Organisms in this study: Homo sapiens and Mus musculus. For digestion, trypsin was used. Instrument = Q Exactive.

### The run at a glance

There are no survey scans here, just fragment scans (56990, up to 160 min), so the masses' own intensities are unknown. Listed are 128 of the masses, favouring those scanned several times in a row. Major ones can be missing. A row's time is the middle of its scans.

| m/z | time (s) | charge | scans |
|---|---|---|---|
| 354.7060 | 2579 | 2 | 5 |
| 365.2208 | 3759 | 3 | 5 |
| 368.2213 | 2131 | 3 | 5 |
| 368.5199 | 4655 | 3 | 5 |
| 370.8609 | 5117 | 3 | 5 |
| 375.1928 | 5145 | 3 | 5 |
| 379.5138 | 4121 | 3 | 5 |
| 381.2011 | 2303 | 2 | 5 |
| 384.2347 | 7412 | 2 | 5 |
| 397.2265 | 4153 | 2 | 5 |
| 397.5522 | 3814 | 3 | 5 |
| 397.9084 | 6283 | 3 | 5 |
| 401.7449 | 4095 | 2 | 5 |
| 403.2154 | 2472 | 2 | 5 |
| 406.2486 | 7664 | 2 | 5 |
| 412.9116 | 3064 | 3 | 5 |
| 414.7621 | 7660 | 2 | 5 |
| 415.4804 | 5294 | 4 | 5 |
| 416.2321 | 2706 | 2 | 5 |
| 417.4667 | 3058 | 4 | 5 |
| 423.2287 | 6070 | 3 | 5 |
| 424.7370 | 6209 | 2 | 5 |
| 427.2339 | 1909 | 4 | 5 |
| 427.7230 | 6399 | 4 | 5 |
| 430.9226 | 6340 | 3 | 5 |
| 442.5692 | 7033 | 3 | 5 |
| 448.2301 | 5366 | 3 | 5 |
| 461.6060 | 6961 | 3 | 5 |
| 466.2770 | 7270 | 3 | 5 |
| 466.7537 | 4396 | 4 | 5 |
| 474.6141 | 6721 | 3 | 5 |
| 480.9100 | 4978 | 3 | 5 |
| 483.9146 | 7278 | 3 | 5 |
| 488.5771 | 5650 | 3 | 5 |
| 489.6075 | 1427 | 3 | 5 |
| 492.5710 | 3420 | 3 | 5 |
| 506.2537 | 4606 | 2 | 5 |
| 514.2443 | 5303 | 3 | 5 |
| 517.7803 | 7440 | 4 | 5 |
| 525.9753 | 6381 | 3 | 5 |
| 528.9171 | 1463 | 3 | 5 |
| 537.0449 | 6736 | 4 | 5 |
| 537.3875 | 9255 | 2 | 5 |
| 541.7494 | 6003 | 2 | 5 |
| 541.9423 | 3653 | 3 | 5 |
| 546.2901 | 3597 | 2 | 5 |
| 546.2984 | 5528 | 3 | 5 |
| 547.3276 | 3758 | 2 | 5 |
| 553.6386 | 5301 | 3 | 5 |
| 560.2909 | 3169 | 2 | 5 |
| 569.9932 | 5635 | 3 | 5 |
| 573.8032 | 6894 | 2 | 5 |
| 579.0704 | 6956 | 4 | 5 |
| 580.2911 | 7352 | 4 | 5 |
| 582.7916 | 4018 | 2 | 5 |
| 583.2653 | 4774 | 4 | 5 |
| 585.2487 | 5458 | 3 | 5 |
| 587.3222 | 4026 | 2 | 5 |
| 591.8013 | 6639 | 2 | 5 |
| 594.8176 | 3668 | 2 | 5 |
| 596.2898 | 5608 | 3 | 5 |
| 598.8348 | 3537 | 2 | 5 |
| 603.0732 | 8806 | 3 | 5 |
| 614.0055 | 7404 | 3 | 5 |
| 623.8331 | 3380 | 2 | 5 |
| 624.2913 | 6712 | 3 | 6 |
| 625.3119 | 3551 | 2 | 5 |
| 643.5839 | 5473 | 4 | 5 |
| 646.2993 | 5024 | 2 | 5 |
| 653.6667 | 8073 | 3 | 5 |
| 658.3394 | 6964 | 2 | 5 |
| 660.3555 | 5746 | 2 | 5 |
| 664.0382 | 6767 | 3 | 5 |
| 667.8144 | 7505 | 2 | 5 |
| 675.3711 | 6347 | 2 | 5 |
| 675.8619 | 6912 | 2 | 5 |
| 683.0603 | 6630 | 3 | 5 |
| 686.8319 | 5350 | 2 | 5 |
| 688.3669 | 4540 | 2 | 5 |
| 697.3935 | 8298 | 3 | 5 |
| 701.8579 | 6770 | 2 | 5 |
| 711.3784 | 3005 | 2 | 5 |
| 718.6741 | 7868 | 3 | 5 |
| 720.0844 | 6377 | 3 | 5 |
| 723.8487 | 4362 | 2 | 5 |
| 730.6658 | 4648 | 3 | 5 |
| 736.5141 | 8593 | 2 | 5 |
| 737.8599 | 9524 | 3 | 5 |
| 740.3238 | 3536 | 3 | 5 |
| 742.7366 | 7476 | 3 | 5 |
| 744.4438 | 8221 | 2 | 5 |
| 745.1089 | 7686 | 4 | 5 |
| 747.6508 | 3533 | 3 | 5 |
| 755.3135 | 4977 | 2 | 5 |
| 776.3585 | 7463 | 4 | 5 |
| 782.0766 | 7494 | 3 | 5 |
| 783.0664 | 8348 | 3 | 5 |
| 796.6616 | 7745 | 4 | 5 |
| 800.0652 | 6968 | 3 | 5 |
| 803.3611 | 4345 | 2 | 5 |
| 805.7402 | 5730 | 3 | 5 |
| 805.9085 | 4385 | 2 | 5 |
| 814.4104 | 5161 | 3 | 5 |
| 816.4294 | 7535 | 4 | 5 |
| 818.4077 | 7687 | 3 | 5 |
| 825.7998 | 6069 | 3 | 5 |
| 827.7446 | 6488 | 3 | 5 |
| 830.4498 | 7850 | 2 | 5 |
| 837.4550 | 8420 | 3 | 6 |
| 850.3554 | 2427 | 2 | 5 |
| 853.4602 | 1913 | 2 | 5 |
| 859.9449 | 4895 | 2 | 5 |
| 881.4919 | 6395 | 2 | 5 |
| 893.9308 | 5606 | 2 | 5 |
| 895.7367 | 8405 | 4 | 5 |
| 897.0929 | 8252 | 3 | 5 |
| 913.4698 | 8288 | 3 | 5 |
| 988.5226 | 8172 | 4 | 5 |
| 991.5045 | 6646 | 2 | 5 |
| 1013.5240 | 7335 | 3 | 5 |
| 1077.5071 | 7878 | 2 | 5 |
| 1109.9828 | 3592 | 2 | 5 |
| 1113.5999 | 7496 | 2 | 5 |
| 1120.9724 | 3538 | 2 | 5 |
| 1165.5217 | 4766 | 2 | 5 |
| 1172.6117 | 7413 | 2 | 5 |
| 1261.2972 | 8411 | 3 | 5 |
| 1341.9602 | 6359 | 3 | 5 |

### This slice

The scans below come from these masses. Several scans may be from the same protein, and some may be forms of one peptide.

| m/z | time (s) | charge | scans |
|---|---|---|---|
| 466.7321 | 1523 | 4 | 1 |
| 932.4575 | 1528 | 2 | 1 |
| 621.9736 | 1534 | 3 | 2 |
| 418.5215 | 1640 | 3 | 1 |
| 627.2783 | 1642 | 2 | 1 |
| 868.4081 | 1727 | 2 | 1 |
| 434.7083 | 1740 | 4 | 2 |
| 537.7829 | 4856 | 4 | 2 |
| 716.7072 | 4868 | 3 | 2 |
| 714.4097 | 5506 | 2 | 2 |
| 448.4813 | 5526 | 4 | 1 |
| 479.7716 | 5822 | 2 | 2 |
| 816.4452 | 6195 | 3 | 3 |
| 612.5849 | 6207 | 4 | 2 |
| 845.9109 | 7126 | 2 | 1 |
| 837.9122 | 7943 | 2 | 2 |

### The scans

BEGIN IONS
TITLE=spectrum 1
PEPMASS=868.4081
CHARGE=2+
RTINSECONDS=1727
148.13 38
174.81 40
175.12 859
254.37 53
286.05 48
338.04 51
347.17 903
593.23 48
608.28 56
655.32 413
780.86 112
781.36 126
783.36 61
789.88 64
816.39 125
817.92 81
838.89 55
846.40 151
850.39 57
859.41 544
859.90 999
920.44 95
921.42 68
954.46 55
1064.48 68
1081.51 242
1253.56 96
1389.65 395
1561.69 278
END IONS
Best hit: GTPARGDQHPGSIDGDR
Chance of being right: 90%
Protein: Non-receptor tyrosine-protein kinase TNK1 (TNK1, Q13470)
Explained peaks:
175.12	y1
347.17	y3
655.32	b7
780.86	y15-NH3²⁺
781.36	b16²⁺
783.36	b8
816.39	y8
859.41	precursor-H2O²⁺
859.90	precursor-NH3²⁺
920.44	b9
1064.48	y10-NH3
1081.51	y10
1253.56	y12
1389.65	b14
1561.69	b16

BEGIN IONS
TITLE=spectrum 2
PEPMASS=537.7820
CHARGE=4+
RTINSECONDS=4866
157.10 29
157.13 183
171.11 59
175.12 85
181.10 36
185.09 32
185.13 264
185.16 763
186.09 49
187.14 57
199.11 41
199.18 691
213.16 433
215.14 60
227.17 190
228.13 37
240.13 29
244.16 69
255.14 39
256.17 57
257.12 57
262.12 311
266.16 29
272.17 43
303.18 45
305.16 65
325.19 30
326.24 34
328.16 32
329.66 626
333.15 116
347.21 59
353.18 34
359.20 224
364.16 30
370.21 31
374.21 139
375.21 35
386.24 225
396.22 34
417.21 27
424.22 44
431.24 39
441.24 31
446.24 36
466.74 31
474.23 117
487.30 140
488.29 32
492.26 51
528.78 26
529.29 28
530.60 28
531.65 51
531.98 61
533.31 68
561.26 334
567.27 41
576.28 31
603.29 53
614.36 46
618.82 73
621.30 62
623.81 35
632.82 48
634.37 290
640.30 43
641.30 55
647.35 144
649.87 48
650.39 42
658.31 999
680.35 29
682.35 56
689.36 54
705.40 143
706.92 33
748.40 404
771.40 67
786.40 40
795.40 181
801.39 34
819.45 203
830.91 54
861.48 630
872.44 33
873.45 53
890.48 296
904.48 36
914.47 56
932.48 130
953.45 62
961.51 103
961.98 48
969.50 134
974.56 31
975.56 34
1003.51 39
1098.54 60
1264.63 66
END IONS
Best hit: ILGGFAPEHKEPTLPSDSPR
Chance of being right: 99%
Protein: Non-receptor tyrosine-protein kinase TNK1 (TNK1, Q13470)
Explained peaks:
175.12	y1
199.18	a2
227.17	b2
228.13	int. LGG
255.14	y2-NH3
262.12	int. GGF
272.17	y2
329.66	y6²⁺
333.15	int. GGFA
359.20	y3
364.16	int. PEH
474.23	y4
488.29	b5
492.26	int. PEHK
530.60	y14³⁺
561.26	y5
621.30	int. PEHKE
640.30	y6-H2O
658.31	y6
680.35	b13-H2O²⁺
682.35	y12²⁺
689.36	b13²⁺
771.40	y7
786.40	y14-H2O²⁺
795.40	y14²⁺
830.91	y15²⁺
872.44	y8
969.50	y9
1098.54	y10

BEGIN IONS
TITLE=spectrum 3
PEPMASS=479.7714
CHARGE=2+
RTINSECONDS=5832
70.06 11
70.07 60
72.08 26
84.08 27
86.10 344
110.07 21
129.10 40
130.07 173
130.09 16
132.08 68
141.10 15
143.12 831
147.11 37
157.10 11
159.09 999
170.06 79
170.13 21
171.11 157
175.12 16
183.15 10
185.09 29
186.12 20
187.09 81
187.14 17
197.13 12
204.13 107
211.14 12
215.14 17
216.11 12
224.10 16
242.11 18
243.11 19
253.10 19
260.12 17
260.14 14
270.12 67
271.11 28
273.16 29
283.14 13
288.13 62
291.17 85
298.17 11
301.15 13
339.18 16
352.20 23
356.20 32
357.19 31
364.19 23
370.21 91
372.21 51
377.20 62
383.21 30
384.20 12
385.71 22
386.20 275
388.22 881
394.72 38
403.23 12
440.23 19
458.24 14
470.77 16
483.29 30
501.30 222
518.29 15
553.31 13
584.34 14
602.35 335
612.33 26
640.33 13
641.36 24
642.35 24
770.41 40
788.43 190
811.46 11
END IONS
Best hit: GLWTLPSGK
Chance of being right: 99%
Protein: Non-receptor tyrosine-protein kinase TNK1 (TNK1, Q13470)
Explained peaks:
70.07	imm. P
84.08	imm. K-NH3
86.10	imm. L/I
129.10	y1-H2O
130.09	y1-NH3
143.12	a2
147.11	y1
157.10	int. PS-CO
159.09	imm. W
171.11	b2
183.15	int. LP-CO
185.09	int. PS
186.12	y2-H2O
187.14	int. TL-CO
197.13	int. TL-H2O
204.13	y2
211.14	int. LP
215.14	int. TL
224.10	int. PSG-H2O
242.11	int. PSG
260.14	int. WT-CO
270.12	int. WT-H2O
273.16	y3-H2O
288.13	int. WT
291.17	y3
298.17	int. LPS
339.18	b3-H2O
357.19	b3
370.21	y4-H2O
385.71	y7-H2O²⁺
386.20	y7-NH3²⁺
388.22	y4
394.72	y7²⁺
440.23	b4-H2O
458.24	b4
470.77	precursor-H2O²⁺
483.29	y5-H2O
501.30	y5
553.31	b5-H2O
584.34	y6-H2O
602.35	y6
770.41	y7-H2O
788.43	y7

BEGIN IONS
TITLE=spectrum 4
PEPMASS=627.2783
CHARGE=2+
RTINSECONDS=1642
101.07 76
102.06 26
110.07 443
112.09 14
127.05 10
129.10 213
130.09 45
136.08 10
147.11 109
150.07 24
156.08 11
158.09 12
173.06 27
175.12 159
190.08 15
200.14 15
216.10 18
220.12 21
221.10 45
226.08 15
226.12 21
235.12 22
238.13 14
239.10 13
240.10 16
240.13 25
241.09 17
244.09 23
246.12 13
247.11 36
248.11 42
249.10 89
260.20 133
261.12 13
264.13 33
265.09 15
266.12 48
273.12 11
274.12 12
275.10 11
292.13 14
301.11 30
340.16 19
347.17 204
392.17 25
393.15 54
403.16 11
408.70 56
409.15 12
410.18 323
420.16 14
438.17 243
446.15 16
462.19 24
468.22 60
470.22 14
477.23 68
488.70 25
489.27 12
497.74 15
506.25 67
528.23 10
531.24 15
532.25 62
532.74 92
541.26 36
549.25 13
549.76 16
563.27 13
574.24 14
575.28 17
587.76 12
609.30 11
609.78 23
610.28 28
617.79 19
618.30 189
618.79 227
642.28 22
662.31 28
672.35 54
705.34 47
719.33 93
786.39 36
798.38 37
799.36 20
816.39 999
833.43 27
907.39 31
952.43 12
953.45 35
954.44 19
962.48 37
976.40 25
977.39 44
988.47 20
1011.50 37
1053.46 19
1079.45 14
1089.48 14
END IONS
Compared with scan 1, this peptide measures about 482.26 Da lighter. Recurring here: scan 1's y1, y3 and y8. Moved by the same mass: scan 1's b7 to 173.06 (b2 here), b9 to 438.17 (b4 here), b14 to 907.39 (b9 here), b16 to 1079.45 (b11 here).
Best hit: GDQHPGSIDGDR
Chance of being right: 99%
Protein: Non-receptor tyrosine-protein kinase TNK1 (TNK1, Q13470)
Explained peaks:
101.07	imm. Q
110.07	imm. H
112.09	imm. R-NH3
158.09	y1-NH3
173.06	b2
175.12	y1
216.10	int. DQ-CO
235.12	int. HP
238.13	int. QH-CO
244.09	int. DQ
266.12	int. QH
273.12	a3
301.11	b3
347.17	y3
408.70	y8²⁺
410.18	a4
420.16	b4-H2O
438.17	b4
462.19	y4
468.22	y9-H2O²⁺
470.22	int. PGSID
477.23	y9²⁺
532.25	y10-H2O²⁺
532.74	y10-NH3²⁺
541.26	y10²⁺
574.24	b6-H2O
575.28	y5
662.31	y6
719.33	y7
798.38	y8-H2O
799.36	y8-NH3
816.39	y8
907.39	b9
953.45	y9
1079.45	b11

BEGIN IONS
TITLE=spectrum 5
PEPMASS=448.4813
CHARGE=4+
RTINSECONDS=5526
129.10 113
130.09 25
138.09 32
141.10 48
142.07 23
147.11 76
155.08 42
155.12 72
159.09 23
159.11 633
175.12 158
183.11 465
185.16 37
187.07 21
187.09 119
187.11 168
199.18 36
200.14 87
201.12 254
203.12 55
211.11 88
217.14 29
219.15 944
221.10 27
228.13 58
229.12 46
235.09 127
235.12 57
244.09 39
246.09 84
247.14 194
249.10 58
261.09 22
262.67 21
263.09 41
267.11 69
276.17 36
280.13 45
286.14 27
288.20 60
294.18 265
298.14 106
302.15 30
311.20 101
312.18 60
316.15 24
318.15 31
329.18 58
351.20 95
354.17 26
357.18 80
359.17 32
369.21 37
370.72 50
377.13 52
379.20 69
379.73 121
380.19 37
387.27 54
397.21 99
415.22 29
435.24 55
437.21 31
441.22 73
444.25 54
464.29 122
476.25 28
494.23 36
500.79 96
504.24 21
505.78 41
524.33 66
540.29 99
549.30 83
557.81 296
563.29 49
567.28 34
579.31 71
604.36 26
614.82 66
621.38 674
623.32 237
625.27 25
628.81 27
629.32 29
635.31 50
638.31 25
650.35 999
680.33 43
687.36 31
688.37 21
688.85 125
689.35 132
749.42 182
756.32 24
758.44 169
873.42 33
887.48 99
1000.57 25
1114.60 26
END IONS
Best hit: EVSVMMNLEHPHVLR
Chance of being right: 99%
Protein: Non-receptor tyrosine-protein kinase TNK1 (TNK1, Q13470)
Explained peaks:
175.12	y1
201.12	a2
211.11	b2-H2O
229.12	b2
262.67	y4²⁺
288.20	y2
298.14	b3-H2O
311.20	y5²⁺
316.15	b3
318.15	int. SVM
357.18	int. NLE
359.17	int. MNL
377.13	int. MMN
379.73	y6²⁺
380.19	int. LEH
387.27	y3
397.21	b4-H2O
415.22	b4
435.24	y7-H2O²⁺
444.25	y7²⁺
494.23	int. NLEH
500.79	y8²⁺
524.33	y4
549.30	y9-NH3²⁺
557.81	y9²⁺
604.36	y5-NH3
614.82	y10-NH3²⁺
621.38	y5
623.32	y10²⁺
680.33	y11-NH3²⁺
688.85	y11²⁺
689.35	y11²⁺ M+1
758.44	y6
887.48	y7
1000.57	y8
1114.60	y9

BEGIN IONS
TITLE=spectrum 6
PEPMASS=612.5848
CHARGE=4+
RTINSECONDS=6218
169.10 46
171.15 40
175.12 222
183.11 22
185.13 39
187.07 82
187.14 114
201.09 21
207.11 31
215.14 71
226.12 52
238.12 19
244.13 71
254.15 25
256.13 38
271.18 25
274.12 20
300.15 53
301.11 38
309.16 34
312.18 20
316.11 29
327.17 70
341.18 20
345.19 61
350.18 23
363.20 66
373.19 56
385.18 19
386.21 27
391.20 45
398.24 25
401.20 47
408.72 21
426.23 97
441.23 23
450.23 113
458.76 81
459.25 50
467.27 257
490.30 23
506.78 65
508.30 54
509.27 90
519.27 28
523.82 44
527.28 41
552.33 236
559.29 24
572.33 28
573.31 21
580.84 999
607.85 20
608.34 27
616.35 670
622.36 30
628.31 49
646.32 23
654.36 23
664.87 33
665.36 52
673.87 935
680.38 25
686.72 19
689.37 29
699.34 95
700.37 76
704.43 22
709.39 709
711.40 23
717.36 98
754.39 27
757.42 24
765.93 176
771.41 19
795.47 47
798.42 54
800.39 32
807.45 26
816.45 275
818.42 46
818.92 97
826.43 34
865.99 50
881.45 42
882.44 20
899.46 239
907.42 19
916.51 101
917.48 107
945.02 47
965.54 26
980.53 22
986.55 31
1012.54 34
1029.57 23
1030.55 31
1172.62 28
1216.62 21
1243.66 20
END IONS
Best hit: VGSFPASAVTLADAGGLPATRPVHR
Chance of being right: 99%
Protein: Non-receptor tyrosine-protein kinase TNK1 (TNK1, Q13470)
Explained peaks:
169.10	int. PA
175.12	y1
185.13	int. LA
187.07	int. AD
187.14	int. TL-CO
215.14	int. TL
226.12	b3-H2O
238.12	int. PAS-H2O
244.13	b3
256.13	int. PAS
300.15	int. LAD
301.11	int. DAGG
327.17	int. PASA
363.20	a4
373.19	b4-H2O
391.20	b4
401.20	int. TLAD
426.23	int. PASAV
458.76	y8-NH3²⁺
467.27	y8²⁺
508.30	y4
523.82	y9²⁺
527.28	int. PASAVT
552.33	y10²⁺
559.29	b6
580.84	y11²⁺
607.85	y12-NH3²⁺
616.35	y12²⁺
628.31	b7-H2O
646.32	b7
664.87	y13-H2O²⁺
665.36	y13-NH3²⁺
673.87	y13²⁺
699.34	b8-H2O
709.39	y14²⁺
717.36	b8
757.42	y15-NH3²⁺
765.93	y15²⁺
798.42	b9-H2O
807.45	y16-H2O²⁺
816.45	y16²⁺
865.99	y17²⁺
899.46	b10-H2O
916.51	y8-NH3
945.02	y19²⁺
980.53	y20²⁺
1012.54	b11-H2O
1030.55	b11
1216.62	b13

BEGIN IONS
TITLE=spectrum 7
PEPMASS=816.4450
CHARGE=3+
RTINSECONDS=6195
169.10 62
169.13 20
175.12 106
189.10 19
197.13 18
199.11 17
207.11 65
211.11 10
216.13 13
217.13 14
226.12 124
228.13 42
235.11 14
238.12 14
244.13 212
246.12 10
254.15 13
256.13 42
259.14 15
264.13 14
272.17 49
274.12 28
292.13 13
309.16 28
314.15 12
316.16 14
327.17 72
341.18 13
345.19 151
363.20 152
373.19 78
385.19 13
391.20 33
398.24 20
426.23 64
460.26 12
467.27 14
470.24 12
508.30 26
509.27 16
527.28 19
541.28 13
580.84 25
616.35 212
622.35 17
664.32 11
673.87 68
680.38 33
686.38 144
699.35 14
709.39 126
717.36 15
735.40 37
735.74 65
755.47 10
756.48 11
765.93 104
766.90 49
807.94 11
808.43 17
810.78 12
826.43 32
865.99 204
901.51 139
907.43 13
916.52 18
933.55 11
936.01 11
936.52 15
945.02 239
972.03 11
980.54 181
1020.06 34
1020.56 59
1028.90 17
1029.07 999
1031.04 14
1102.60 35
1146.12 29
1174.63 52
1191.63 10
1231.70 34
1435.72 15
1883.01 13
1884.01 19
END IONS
The same neutral mass as scan 6, at another charge and at about the same time. Recurring here: scan 6's y11²⁺, y12²⁺, y13²⁺, y14²⁺, y15²⁺, y17²⁺, y19²⁺ and y20²⁺.
Best hit: VGSFPASAVTLADAGGLPATRPVHR
Chance of being right: 99%
Protein: Non-receptor tyrosine-protein kinase TNK1 (TNK1, Q13470)
Explained peaks:
169.10	int. PA
169.13	int. PV-CO
175.12	y1
197.13	int. PV
207.11	int. SF-CO
216.13	a3
226.12	b3-H2O
228.13	int. GGL
235.11	int. SF
238.12	int. PAS-H2O
244.13	b3
256.13	int. PAS
274.12	int. GSF-H2O
292.13	int. GSF
316.16	int. FPA
327.17	int. PASA
363.20	a4
373.19	b4-H2O
391.20	b4
426.23	int. PASAV
467.27	y8²⁺
470.24	b5-H2O
508.30	y4
527.28	int. PASAVT
541.28	b6-H2O
580.84	y11²⁺
616.35	y12²⁺
673.87	y13²⁺
699.35	b8-H2O
709.39	y14²⁺
735.40	y22³⁺
735.74	y22³⁺ M+1
765.93	y15²⁺
807.94	y16-NH3²⁺
865.99	y17²⁺
901.51	y18²⁺
916.52	y8-NH3
936.01	y19-H2O²⁺
936.52	y19-NH3²⁺
945.02	y19²⁺
972.03	y20-NH3²⁺
980.54	y20²⁺
1020.06	y21-H2O²⁺
1020.56	y21-NH3²⁺
1029.07	y21²⁺
1102.60	y22²⁺
1146.12	y23²⁺
1174.63	y24²⁺
1231.70	y12

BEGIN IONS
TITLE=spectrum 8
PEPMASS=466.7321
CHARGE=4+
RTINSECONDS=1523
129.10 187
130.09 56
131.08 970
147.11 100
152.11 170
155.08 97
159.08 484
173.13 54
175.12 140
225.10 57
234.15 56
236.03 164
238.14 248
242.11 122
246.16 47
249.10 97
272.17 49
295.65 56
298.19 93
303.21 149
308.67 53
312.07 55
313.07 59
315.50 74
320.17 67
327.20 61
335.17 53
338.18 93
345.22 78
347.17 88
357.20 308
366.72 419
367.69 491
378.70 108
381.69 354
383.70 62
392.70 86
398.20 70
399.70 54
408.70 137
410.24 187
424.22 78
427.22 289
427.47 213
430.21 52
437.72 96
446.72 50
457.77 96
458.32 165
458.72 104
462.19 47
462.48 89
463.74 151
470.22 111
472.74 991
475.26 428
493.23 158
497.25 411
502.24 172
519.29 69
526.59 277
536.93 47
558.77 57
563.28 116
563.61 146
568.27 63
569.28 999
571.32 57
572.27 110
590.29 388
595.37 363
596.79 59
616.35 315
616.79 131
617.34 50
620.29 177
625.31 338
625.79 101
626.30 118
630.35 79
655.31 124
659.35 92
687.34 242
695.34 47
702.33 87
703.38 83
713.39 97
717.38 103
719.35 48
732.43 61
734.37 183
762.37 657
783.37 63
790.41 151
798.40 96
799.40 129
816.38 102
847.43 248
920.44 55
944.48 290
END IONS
Against scan 1, the neutral mass is about 128.10 Da heavier. Shared peaks include scan 1's b7, b8 and b9. Moved by the same mass: that scan's y1 to 303.21 (y2 here), y3 to 475.26 (y4 here), y8 to 944.48 (y9 here).
Best hit: GTPARGDQHPGSIDGDRK
Chance of being right: 99%
Protein: Non-receptor tyrosine-protein kinase TNK1 (TNK1, Q13470)
Explained peaks:
129.10	y1-H2O
130.09	y1-NH3
131.08	a2
147.11	y1
152.11	y2²⁺
159.08	b2
238.14	y4²⁺
242.11	int. PGS
295.65	y5²⁺
303.21	y2
315.50	y9³⁺
424.22	y8²⁺
427.22	y16⁴⁺
427.47	y16⁴⁺ M+1
462.48	precursor-NH3⁴⁺
463.74	y9-H2O²⁺
470.22	int. PGSID
472.74	y9²⁺
475.26	y4
497.25	int. PARGD
536.93	y15³⁺
569.28	y16³⁺
590.29	y5
596.79	y11-NH3²⁺
625.31	int. PARGDQ
655.31	b7
695.34	b14²⁺
703.38	y6
783.37	b8
790.41	y7
847.43	y8
920.44	b9
944.48	y9
Likely interfering peptide: KREDSAPPSSVAR [z=3] - y1 175.12, y2 246.16, y3 345.22, y5 519.29, b6 687.34, y7 713.39

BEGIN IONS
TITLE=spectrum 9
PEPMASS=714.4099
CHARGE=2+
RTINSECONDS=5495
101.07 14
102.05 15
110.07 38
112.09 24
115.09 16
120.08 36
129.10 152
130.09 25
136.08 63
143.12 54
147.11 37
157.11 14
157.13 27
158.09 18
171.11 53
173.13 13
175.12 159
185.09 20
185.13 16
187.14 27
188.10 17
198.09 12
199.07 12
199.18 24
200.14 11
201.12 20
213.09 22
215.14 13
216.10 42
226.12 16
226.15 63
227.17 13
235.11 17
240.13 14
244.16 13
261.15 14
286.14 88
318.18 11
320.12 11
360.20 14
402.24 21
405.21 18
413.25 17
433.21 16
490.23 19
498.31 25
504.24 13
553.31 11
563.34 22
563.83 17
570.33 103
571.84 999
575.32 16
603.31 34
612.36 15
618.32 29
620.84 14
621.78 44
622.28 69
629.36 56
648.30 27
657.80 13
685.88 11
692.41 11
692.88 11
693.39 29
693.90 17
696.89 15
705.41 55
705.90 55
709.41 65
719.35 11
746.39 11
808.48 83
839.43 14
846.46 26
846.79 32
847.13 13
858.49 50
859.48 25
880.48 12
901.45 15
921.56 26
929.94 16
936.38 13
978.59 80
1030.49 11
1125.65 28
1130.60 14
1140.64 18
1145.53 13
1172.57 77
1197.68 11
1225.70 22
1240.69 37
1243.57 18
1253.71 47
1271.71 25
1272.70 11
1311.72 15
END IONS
Best hit: VADFGLVRPLGGAR
Chance of being right: 99%
Protein: Non-receptor tyrosine-protein kinase TNK1 (TNK1, Q13470)
Explained peaks:
112.09	imm. R-NH3
120.08	imm. F
143.12	a2
157.11	y1-H2O
158.09	y1-NH3
171.11	b2
175.12	y1
286.14	b3
318.18	int. FGL
320.12	int. DFG
360.20	y4
405.21	a4
413.25	y8²⁺
433.21	b4
490.23	b5
498.31	y10²⁺
553.31	y6-NH3
570.33	y6
571.84	y11²⁺
575.32	a6
603.31	b6
620.84	y12-NH3²⁺
629.36	y12²⁺
705.41	precursor-H2O²⁺
705.90	precursor-H2O²⁺ M+1
709.41	y7-NH3
808.48	y8-NH3
858.49	b8
921.56	y9-NH3
978.59	y10-NH3
1125.65	b11
1225.70	a13
1240.69	y12-NH3
1253.71	b13
1311.72	y13-NH3

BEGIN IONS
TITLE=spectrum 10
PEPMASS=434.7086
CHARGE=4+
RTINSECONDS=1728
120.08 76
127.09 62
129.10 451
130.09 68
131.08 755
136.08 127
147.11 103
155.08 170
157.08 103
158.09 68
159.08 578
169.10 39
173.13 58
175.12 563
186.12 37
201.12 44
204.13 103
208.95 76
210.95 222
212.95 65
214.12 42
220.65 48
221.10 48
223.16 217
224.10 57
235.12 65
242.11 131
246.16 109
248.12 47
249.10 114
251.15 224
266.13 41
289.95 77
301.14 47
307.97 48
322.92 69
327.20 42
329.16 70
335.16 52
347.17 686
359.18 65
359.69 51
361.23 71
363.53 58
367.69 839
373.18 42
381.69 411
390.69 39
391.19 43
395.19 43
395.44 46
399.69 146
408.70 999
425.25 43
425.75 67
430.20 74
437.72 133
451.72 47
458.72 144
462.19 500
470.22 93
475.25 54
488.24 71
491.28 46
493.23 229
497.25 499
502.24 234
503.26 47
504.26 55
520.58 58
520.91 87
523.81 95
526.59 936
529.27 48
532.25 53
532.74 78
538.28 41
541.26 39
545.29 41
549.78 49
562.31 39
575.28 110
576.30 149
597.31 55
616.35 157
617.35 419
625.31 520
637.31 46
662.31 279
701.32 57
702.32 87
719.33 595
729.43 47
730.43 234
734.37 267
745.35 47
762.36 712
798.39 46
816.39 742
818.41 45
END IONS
The same neutral mass as scan 1, at another charge and at about the same time. The peaks in common include that scan's y1, y3 and y8.
Best hit: GTPARGDQHPGSIDGDR
Chance of being right: 99%
Protein: Non-receptor tyrosine-protein kinase TNK1 (TNK1, Q13470)
Explained peaks:
127.09	int. PG-CO
131.08	a2
155.08	int. PG
158.09	y1-NH3
159.08	b2
169.10	int. PA
173.13	int. SI-CO
175.12	y1
201.12	int. SI
224.10	int. PGS-H2O
235.12	int. HP
242.11	int. PGS
266.13	int. QH
329.16	y3-H2O
347.17	y3
395.19	y15⁴⁺
395.44	y15⁴⁺ M+1
399.69	y8-H2O²⁺
408.70	y8²⁺
430.20	precursor-H2O⁴⁺
451.72	b9-H2O²⁺
462.19	y4
470.22	int. PGSID
497.25	int. PARGD
526.59	y15³⁺
532.25	y10-H2O²⁺
532.74	y10-NH3²⁺
575.28	y5
625.31	int. PARGDQ
637.31	b7-H2O
662.31	y6
701.32	y7-H2O
719.33	y7
816.39	y8

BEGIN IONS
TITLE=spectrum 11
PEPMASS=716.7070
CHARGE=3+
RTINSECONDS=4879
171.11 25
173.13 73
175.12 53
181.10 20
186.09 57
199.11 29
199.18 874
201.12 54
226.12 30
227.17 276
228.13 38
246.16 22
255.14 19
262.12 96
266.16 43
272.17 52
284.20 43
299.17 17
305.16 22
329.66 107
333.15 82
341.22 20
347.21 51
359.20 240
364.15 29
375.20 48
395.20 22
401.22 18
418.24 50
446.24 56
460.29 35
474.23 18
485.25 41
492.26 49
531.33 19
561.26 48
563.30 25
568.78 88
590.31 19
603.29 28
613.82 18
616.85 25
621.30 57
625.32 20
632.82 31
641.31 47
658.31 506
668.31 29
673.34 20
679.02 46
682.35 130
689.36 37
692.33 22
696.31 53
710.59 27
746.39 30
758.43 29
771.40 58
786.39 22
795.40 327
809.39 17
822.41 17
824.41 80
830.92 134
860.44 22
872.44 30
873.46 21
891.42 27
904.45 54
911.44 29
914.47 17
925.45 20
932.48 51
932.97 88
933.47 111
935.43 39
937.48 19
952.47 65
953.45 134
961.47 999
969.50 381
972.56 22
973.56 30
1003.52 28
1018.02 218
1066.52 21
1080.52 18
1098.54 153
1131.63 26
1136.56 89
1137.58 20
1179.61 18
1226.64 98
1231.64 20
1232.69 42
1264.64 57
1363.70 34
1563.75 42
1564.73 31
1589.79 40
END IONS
The same neutral mass as scan 2, at another charge and at about the same time. The peaks in common include that scan's y6, y6²⁺, y7, y9, y10, y12²⁺, y14²⁺ and y15²⁺.
Best hit: ILGGFAPEHKEPTLPSDSPR
Chance of being right: 99%
Protein: Non-receptor tyrosine-protein kinase TNK1 (TNK1, Q13470)
Explained peaks:
171.11	int. LG
175.12	y1
181.10	int. PT-H2O
199.11	int. PT
199.18	a2
227.17	b2
228.13	int. LGG
255.14	y2-NH3
262.12	int. GGF
266.16	int. HK
272.17	y2
284.20	b3
329.66	y6²⁺
333.15	int. GGFA
341.22	b4
359.20	y3
375.20	int. LGGF
395.20	int. EHK
474.23	y4
485.25	y9²⁺
492.26	int. PEHK
561.26	y5
590.31	b11²⁺
613.82	y11²⁺
621.30	int. PEHKE
641.31	y18³⁺
658.31	y6
679.02	y19³⁺
682.35	y12²⁺
689.36	b13²⁺
771.40	y7
786.39	y14-H2O²⁺
795.40	y14²⁺
822.41	y15-NH3²⁺
830.92	y15²⁺
904.45	y16²⁺
932.97	y17²⁺
933.47	y17²⁺ M+1
952.47	y9-NH3
961.47	y18²⁺
969.50	y9
1018.02	y19²⁺
1080.52	y10-H2O
1098.54	y10
1179.61	b11
1226.64	y11
1363.70	y12
1589.79	y14

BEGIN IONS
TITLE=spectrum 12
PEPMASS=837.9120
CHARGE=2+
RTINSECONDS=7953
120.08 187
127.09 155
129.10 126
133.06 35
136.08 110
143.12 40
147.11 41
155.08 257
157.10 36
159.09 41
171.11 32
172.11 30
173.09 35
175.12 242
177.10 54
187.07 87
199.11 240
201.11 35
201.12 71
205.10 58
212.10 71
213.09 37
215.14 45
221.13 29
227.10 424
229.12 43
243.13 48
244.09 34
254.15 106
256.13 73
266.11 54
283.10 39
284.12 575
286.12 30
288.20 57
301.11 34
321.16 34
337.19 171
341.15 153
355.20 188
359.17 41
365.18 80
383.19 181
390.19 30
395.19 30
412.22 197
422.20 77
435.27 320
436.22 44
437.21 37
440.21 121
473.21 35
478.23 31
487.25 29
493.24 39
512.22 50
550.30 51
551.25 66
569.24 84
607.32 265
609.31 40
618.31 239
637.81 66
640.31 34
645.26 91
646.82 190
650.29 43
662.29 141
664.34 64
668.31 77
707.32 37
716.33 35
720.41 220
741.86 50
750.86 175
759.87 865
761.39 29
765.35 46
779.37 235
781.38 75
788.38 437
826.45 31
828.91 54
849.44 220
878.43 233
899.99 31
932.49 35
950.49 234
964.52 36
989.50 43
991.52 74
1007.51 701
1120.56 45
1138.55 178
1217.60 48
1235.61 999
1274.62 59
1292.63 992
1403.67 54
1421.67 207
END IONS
Best hit: VGPEGPMGTELGDFLR
Chance of being right: 99%
Protein: Non-receptor tyrosine-protein kinase TNK1 (TNK1, Q13470)
Explained peaks:
120.08	imm. F
127.09	int. GP-CO
129.10	a2
143.12	int. LG-CO
155.08	int. GP
157.10	b2
171.11	int. LG
175.12	y1
187.07	int. EG
199.11	int. PE-CO
215.14	int. EL-CO
227.10	int. PE
243.13	int. EL
254.15	b3
266.11	int. GPE-H2O
284.12	int. GPE
288.20	y2
341.15	int. GPEG
355.20	a4
365.18	b4-H2O
383.19	b4
412.22	a5
422.20	b5-H2O
435.27	y3
440.21	b5
512.22	int. PEGPM
550.30	y4
569.24	int. PEGPMG
607.32	y5
609.31	y11-H2O²⁺
618.31	y11²⁺
637.81	y12-H2O²⁺
640.31	a7
646.82	y12²⁺
650.29	b7-H2O
668.31	b7
707.32	b8-H2O
720.41	y6
750.86	y14-H2O²⁺
759.87	y14²⁺
779.37	y15-H2O²⁺
788.38	y15²⁺
828.91	precursor-H2O²⁺
849.44	y7
932.49	y8-H2O
950.49	y8
989.50	y9-H2O
1007.51	y9
1138.55	y10
1217.60	y11-H2O
1235.61	y11
1274.62	y12-H2O
1292.63	y12
1403.67	y13-H2O
1421.67	y13

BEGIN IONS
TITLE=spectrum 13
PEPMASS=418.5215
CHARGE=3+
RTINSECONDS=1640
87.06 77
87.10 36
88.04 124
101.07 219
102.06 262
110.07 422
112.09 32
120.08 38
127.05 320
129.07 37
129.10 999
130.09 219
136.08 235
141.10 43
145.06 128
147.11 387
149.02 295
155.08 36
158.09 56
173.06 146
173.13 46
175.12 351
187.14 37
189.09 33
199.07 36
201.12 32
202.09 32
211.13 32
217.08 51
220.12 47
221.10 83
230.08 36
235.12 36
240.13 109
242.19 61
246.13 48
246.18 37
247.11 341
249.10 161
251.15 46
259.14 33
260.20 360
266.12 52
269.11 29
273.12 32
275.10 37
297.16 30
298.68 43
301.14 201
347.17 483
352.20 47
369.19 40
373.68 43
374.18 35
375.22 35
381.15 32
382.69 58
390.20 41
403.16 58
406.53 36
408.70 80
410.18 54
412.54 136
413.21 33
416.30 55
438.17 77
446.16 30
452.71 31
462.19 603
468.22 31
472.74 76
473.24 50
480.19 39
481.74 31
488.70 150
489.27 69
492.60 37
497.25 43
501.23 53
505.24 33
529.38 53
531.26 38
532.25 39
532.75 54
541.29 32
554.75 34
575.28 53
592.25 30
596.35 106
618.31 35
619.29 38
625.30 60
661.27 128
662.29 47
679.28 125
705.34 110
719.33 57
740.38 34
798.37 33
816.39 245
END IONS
Same neutral mass as scan 4, at another charge and at about the same time. Recurring here: that scan's b4, y1, y3, y4, y5, y7, y8 and y8²⁺.
Best hit: GDQHPGSIDGDR
Chance of being right: 99%
Protein: Non-receptor tyrosine-protein kinase TNK1 (TNK1, Q13470)
Explained peaks:
88.04	imm. D
101.07	imm. Q
110.07	imm. H
112.09	imm. R-NH3
145.06	a2
158.09	y1-NH3
173.06	b2
175.12	y1
273.12	a3
347.17	y3
381.15	int. DQH
408.70	y8²⁺
410.18	a4
438.17	b4
462.19	y4
468.22	y9-H2O²⁺
532.25	y10-H2O²⁺
532.75	y10-NH3²⁺
575.28	y5
592.25	b6
661.27	b7-H2O
679.28	b7
719.33	y7
798.37	y8-H2O
816.39	y8
Likely interfering peptide: RPDQQLQGEGK [z=3] - y1 147.11, b3 369.19, y4 390.20, b4 497.25, b5 625.30

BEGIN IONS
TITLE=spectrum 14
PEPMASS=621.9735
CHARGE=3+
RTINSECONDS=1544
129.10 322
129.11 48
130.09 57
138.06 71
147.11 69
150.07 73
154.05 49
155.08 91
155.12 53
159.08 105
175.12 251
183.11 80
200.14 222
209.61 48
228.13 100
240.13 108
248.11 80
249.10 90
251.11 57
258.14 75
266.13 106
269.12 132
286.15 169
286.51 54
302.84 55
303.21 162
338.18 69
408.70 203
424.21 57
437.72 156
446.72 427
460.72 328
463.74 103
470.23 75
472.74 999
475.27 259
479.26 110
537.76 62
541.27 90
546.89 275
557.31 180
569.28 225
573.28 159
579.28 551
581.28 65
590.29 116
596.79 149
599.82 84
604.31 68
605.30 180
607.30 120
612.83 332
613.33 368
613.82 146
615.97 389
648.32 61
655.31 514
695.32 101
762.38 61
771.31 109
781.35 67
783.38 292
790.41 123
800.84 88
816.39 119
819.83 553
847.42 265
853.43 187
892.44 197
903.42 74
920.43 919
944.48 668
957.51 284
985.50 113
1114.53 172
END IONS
The same neutral mass as scan 8, at another charge and at about the same time. Shared peaks include that scan's y4, y5, y7, y8, y8²⁺, y9, y9²⁺ and y16³⁺.
Best hit: GTPARGDQHPGSIDGDRK
Chance of being right: 99%
Protein: Non-receptor tyrosine-protein kinase TNK1 (TNK1, Q13470)
Explained peaks:
129.10	y1-H2O
130.09	y1-NH3
147.11	y1
155.08	int. PG
159.08	b2
228.13	a3
240.13	int. GSI-H2O
258.14	int. GSI
266.13	int. QH
303.21	y2
424.21	y8²⁺
460.72	b9²⁺
463.74	y9-H2O²⁺
470.23	int. PGSID
472.74	y9²⁺
475.27	y4
537.76	b11²⁺
541.27	y10²⁺
569.28	y16³⁺
581.28	b12²⁺
590.29	y5
596.79	y11-NH3²⁺
605.30	y11²⁺
615.97	precursor-H2O³⁺
655.31	b7
695.32	b14²⁺
781.35	b16²⁺
783.38	b8
790.41	y7
847.42	y8
853.43	y16²⁺
892.44	a9
903.42	b9-NH3
920.43	b9
944.48	y9

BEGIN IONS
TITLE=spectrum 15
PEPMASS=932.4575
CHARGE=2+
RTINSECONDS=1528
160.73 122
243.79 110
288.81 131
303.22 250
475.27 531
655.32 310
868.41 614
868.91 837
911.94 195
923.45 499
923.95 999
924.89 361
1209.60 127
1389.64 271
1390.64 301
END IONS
Same neutral mass as scan 8, at another charge and at about the same time. Recurring here: scan 8's b7, y2 and y4.
Best hit: GTPARGDQHPGSIDGDRK
Chance of being right: 60%
Protein: Non-receptor tyrosine-protein kinase TNK1 (TNK1, Q13470), if the peptide is right
Explained peaks:
303.22	y2
475.27	y4
655.32	b7
923.45	precursor-H2O²⁺
923.95	precursor-NH3²⁺
1209.60	y11
1389.64	b14
1390.64	b14 M+1

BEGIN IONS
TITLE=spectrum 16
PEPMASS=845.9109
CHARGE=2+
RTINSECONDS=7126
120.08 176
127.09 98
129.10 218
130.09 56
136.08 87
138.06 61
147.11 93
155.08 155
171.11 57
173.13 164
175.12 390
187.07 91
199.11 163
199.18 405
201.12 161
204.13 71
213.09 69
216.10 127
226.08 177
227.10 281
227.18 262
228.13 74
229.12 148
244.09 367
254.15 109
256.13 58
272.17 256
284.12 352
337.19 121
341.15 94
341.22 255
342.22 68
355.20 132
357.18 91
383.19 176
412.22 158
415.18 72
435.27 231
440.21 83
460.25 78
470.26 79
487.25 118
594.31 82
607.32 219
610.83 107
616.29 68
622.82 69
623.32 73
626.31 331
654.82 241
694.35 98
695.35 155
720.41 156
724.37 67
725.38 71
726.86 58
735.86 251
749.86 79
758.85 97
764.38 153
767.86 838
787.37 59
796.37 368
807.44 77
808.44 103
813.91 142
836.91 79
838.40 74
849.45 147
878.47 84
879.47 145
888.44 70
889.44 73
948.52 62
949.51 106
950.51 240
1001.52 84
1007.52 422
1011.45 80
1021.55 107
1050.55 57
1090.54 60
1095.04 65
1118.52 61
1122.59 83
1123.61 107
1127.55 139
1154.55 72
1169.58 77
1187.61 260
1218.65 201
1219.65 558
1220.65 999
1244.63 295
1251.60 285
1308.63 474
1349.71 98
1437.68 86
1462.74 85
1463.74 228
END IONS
Compared with scan 12, the neutral mass is about 16.00 Da heavier. Recurring here: scan 12's b4, b5, y1, y3, y5, y6, y7 and y9. Moved by the same mass, divided by the ion's charge: scan 12's y10 to 1154.55, y11 to 1251.60, y11²⁺ to 626.31, y12 to 1308.63, y12²⁺ to 654.82.
Best hit: VGPEGPM[+15.9949]GTELGDFLR
Chance of being right: 99%
Protein: Non-receptor tyrosine-protein kinase TNK1 (TNK1, Q13470)
Explained peaks:
120.08	imm. F
129.10	a2
175.12	y1
254.15	b3
284.12	int. GPE
341.15	int. GPEG
355.20	a4
383.19	b4
412.22	a5
415.18	int. ELGD
435.27	y3
440.21	b5
594.31	y11-CH4SO²⁺
607.32	y5
622.82	y12-CH4SO²⁺
626.31	y11²⁺
654.82	y12²⁺
720.41	y6
735.86	y14-CH4SO²⁺
758.85	y14-H2O²⁺
764.38	y15-CH4SO²⁺
767.86	y14²⁺
787.37	y15-H2O²⁺
796.37	y15²⁺
813.91	precursor-CH4SO²⁺
836.91	precursor-H2O²⁺
849.45	y7
1007.52	y9
1154.55	y10
1187.61	y11-CH4SO
1244.63	y12-CH4SO
1251.60	y11
1308.63	y12
1437.68	y13
Likely interfering peptide: IINEPTAAAIAYGLDR [z=2] - b2 227.18, b3 341.22, y4 460.25, b4 470.26, y5 623.32, y6 694.35, y7 807.44, y8 878.47, y9 949.51, y12 1218.65

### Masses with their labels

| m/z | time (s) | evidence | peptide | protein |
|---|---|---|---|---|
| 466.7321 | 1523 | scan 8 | GTPARGDQHPGSIDGDRK | TNK1 |
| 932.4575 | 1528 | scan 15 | GTPARGDQHPGSIDGDRK (uncertain) | TNK1, if the peptide is right |
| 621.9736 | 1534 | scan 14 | GTPARGDQHPGSIDGDRK | TNK1 |
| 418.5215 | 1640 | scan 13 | GDQHPGSIDGDR | TNK1 |
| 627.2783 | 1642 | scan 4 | GDQHPGSIDGDR | TNK1 |
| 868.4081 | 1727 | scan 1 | GTPARGDQHPGSIDGDR | TNK1 |
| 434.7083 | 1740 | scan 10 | GTPARGDQHPGSIDGDR | TNK1 |
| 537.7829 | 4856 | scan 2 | ILGGFAPEHKEPTLPSDSPR | TNK1 |
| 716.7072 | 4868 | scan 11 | ILGGFAPEHKEPTLPSDSPR | TNK1 |
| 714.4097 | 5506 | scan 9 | VADFGLVRPLGGAR | TNK1 |
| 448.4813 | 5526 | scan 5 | EVSVMMNLEHPHVLR | TNK1 |
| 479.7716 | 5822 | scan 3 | GLWTLPSGK | TNK1 |
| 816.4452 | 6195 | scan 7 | VGSFPASAVTLADAGGLPATRPVHR | TNK1 |
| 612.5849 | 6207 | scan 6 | VGSFPASAVTLADAGGLPATRPVHR | TNK1 |
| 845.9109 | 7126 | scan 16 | VGPEGPM[+15.9949]GTELGDFLR | TNK1 |
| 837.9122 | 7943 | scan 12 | VGPEGPMGTELGDFLR | TNK1 |

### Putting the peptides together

- Scans 1, 2, 3, 4, 5, 6, 7, 8, 9, 10, 11, 12, 13, 14 and 16: 9 peptides of Non-receptor tyrosine-protein kinase TNK1 (TNK1, Q13470). These scans cover residues 79-98, 133-141, 152-182, 261-274 and 432-474 of its 666 residues. Scan 15 may belong here too.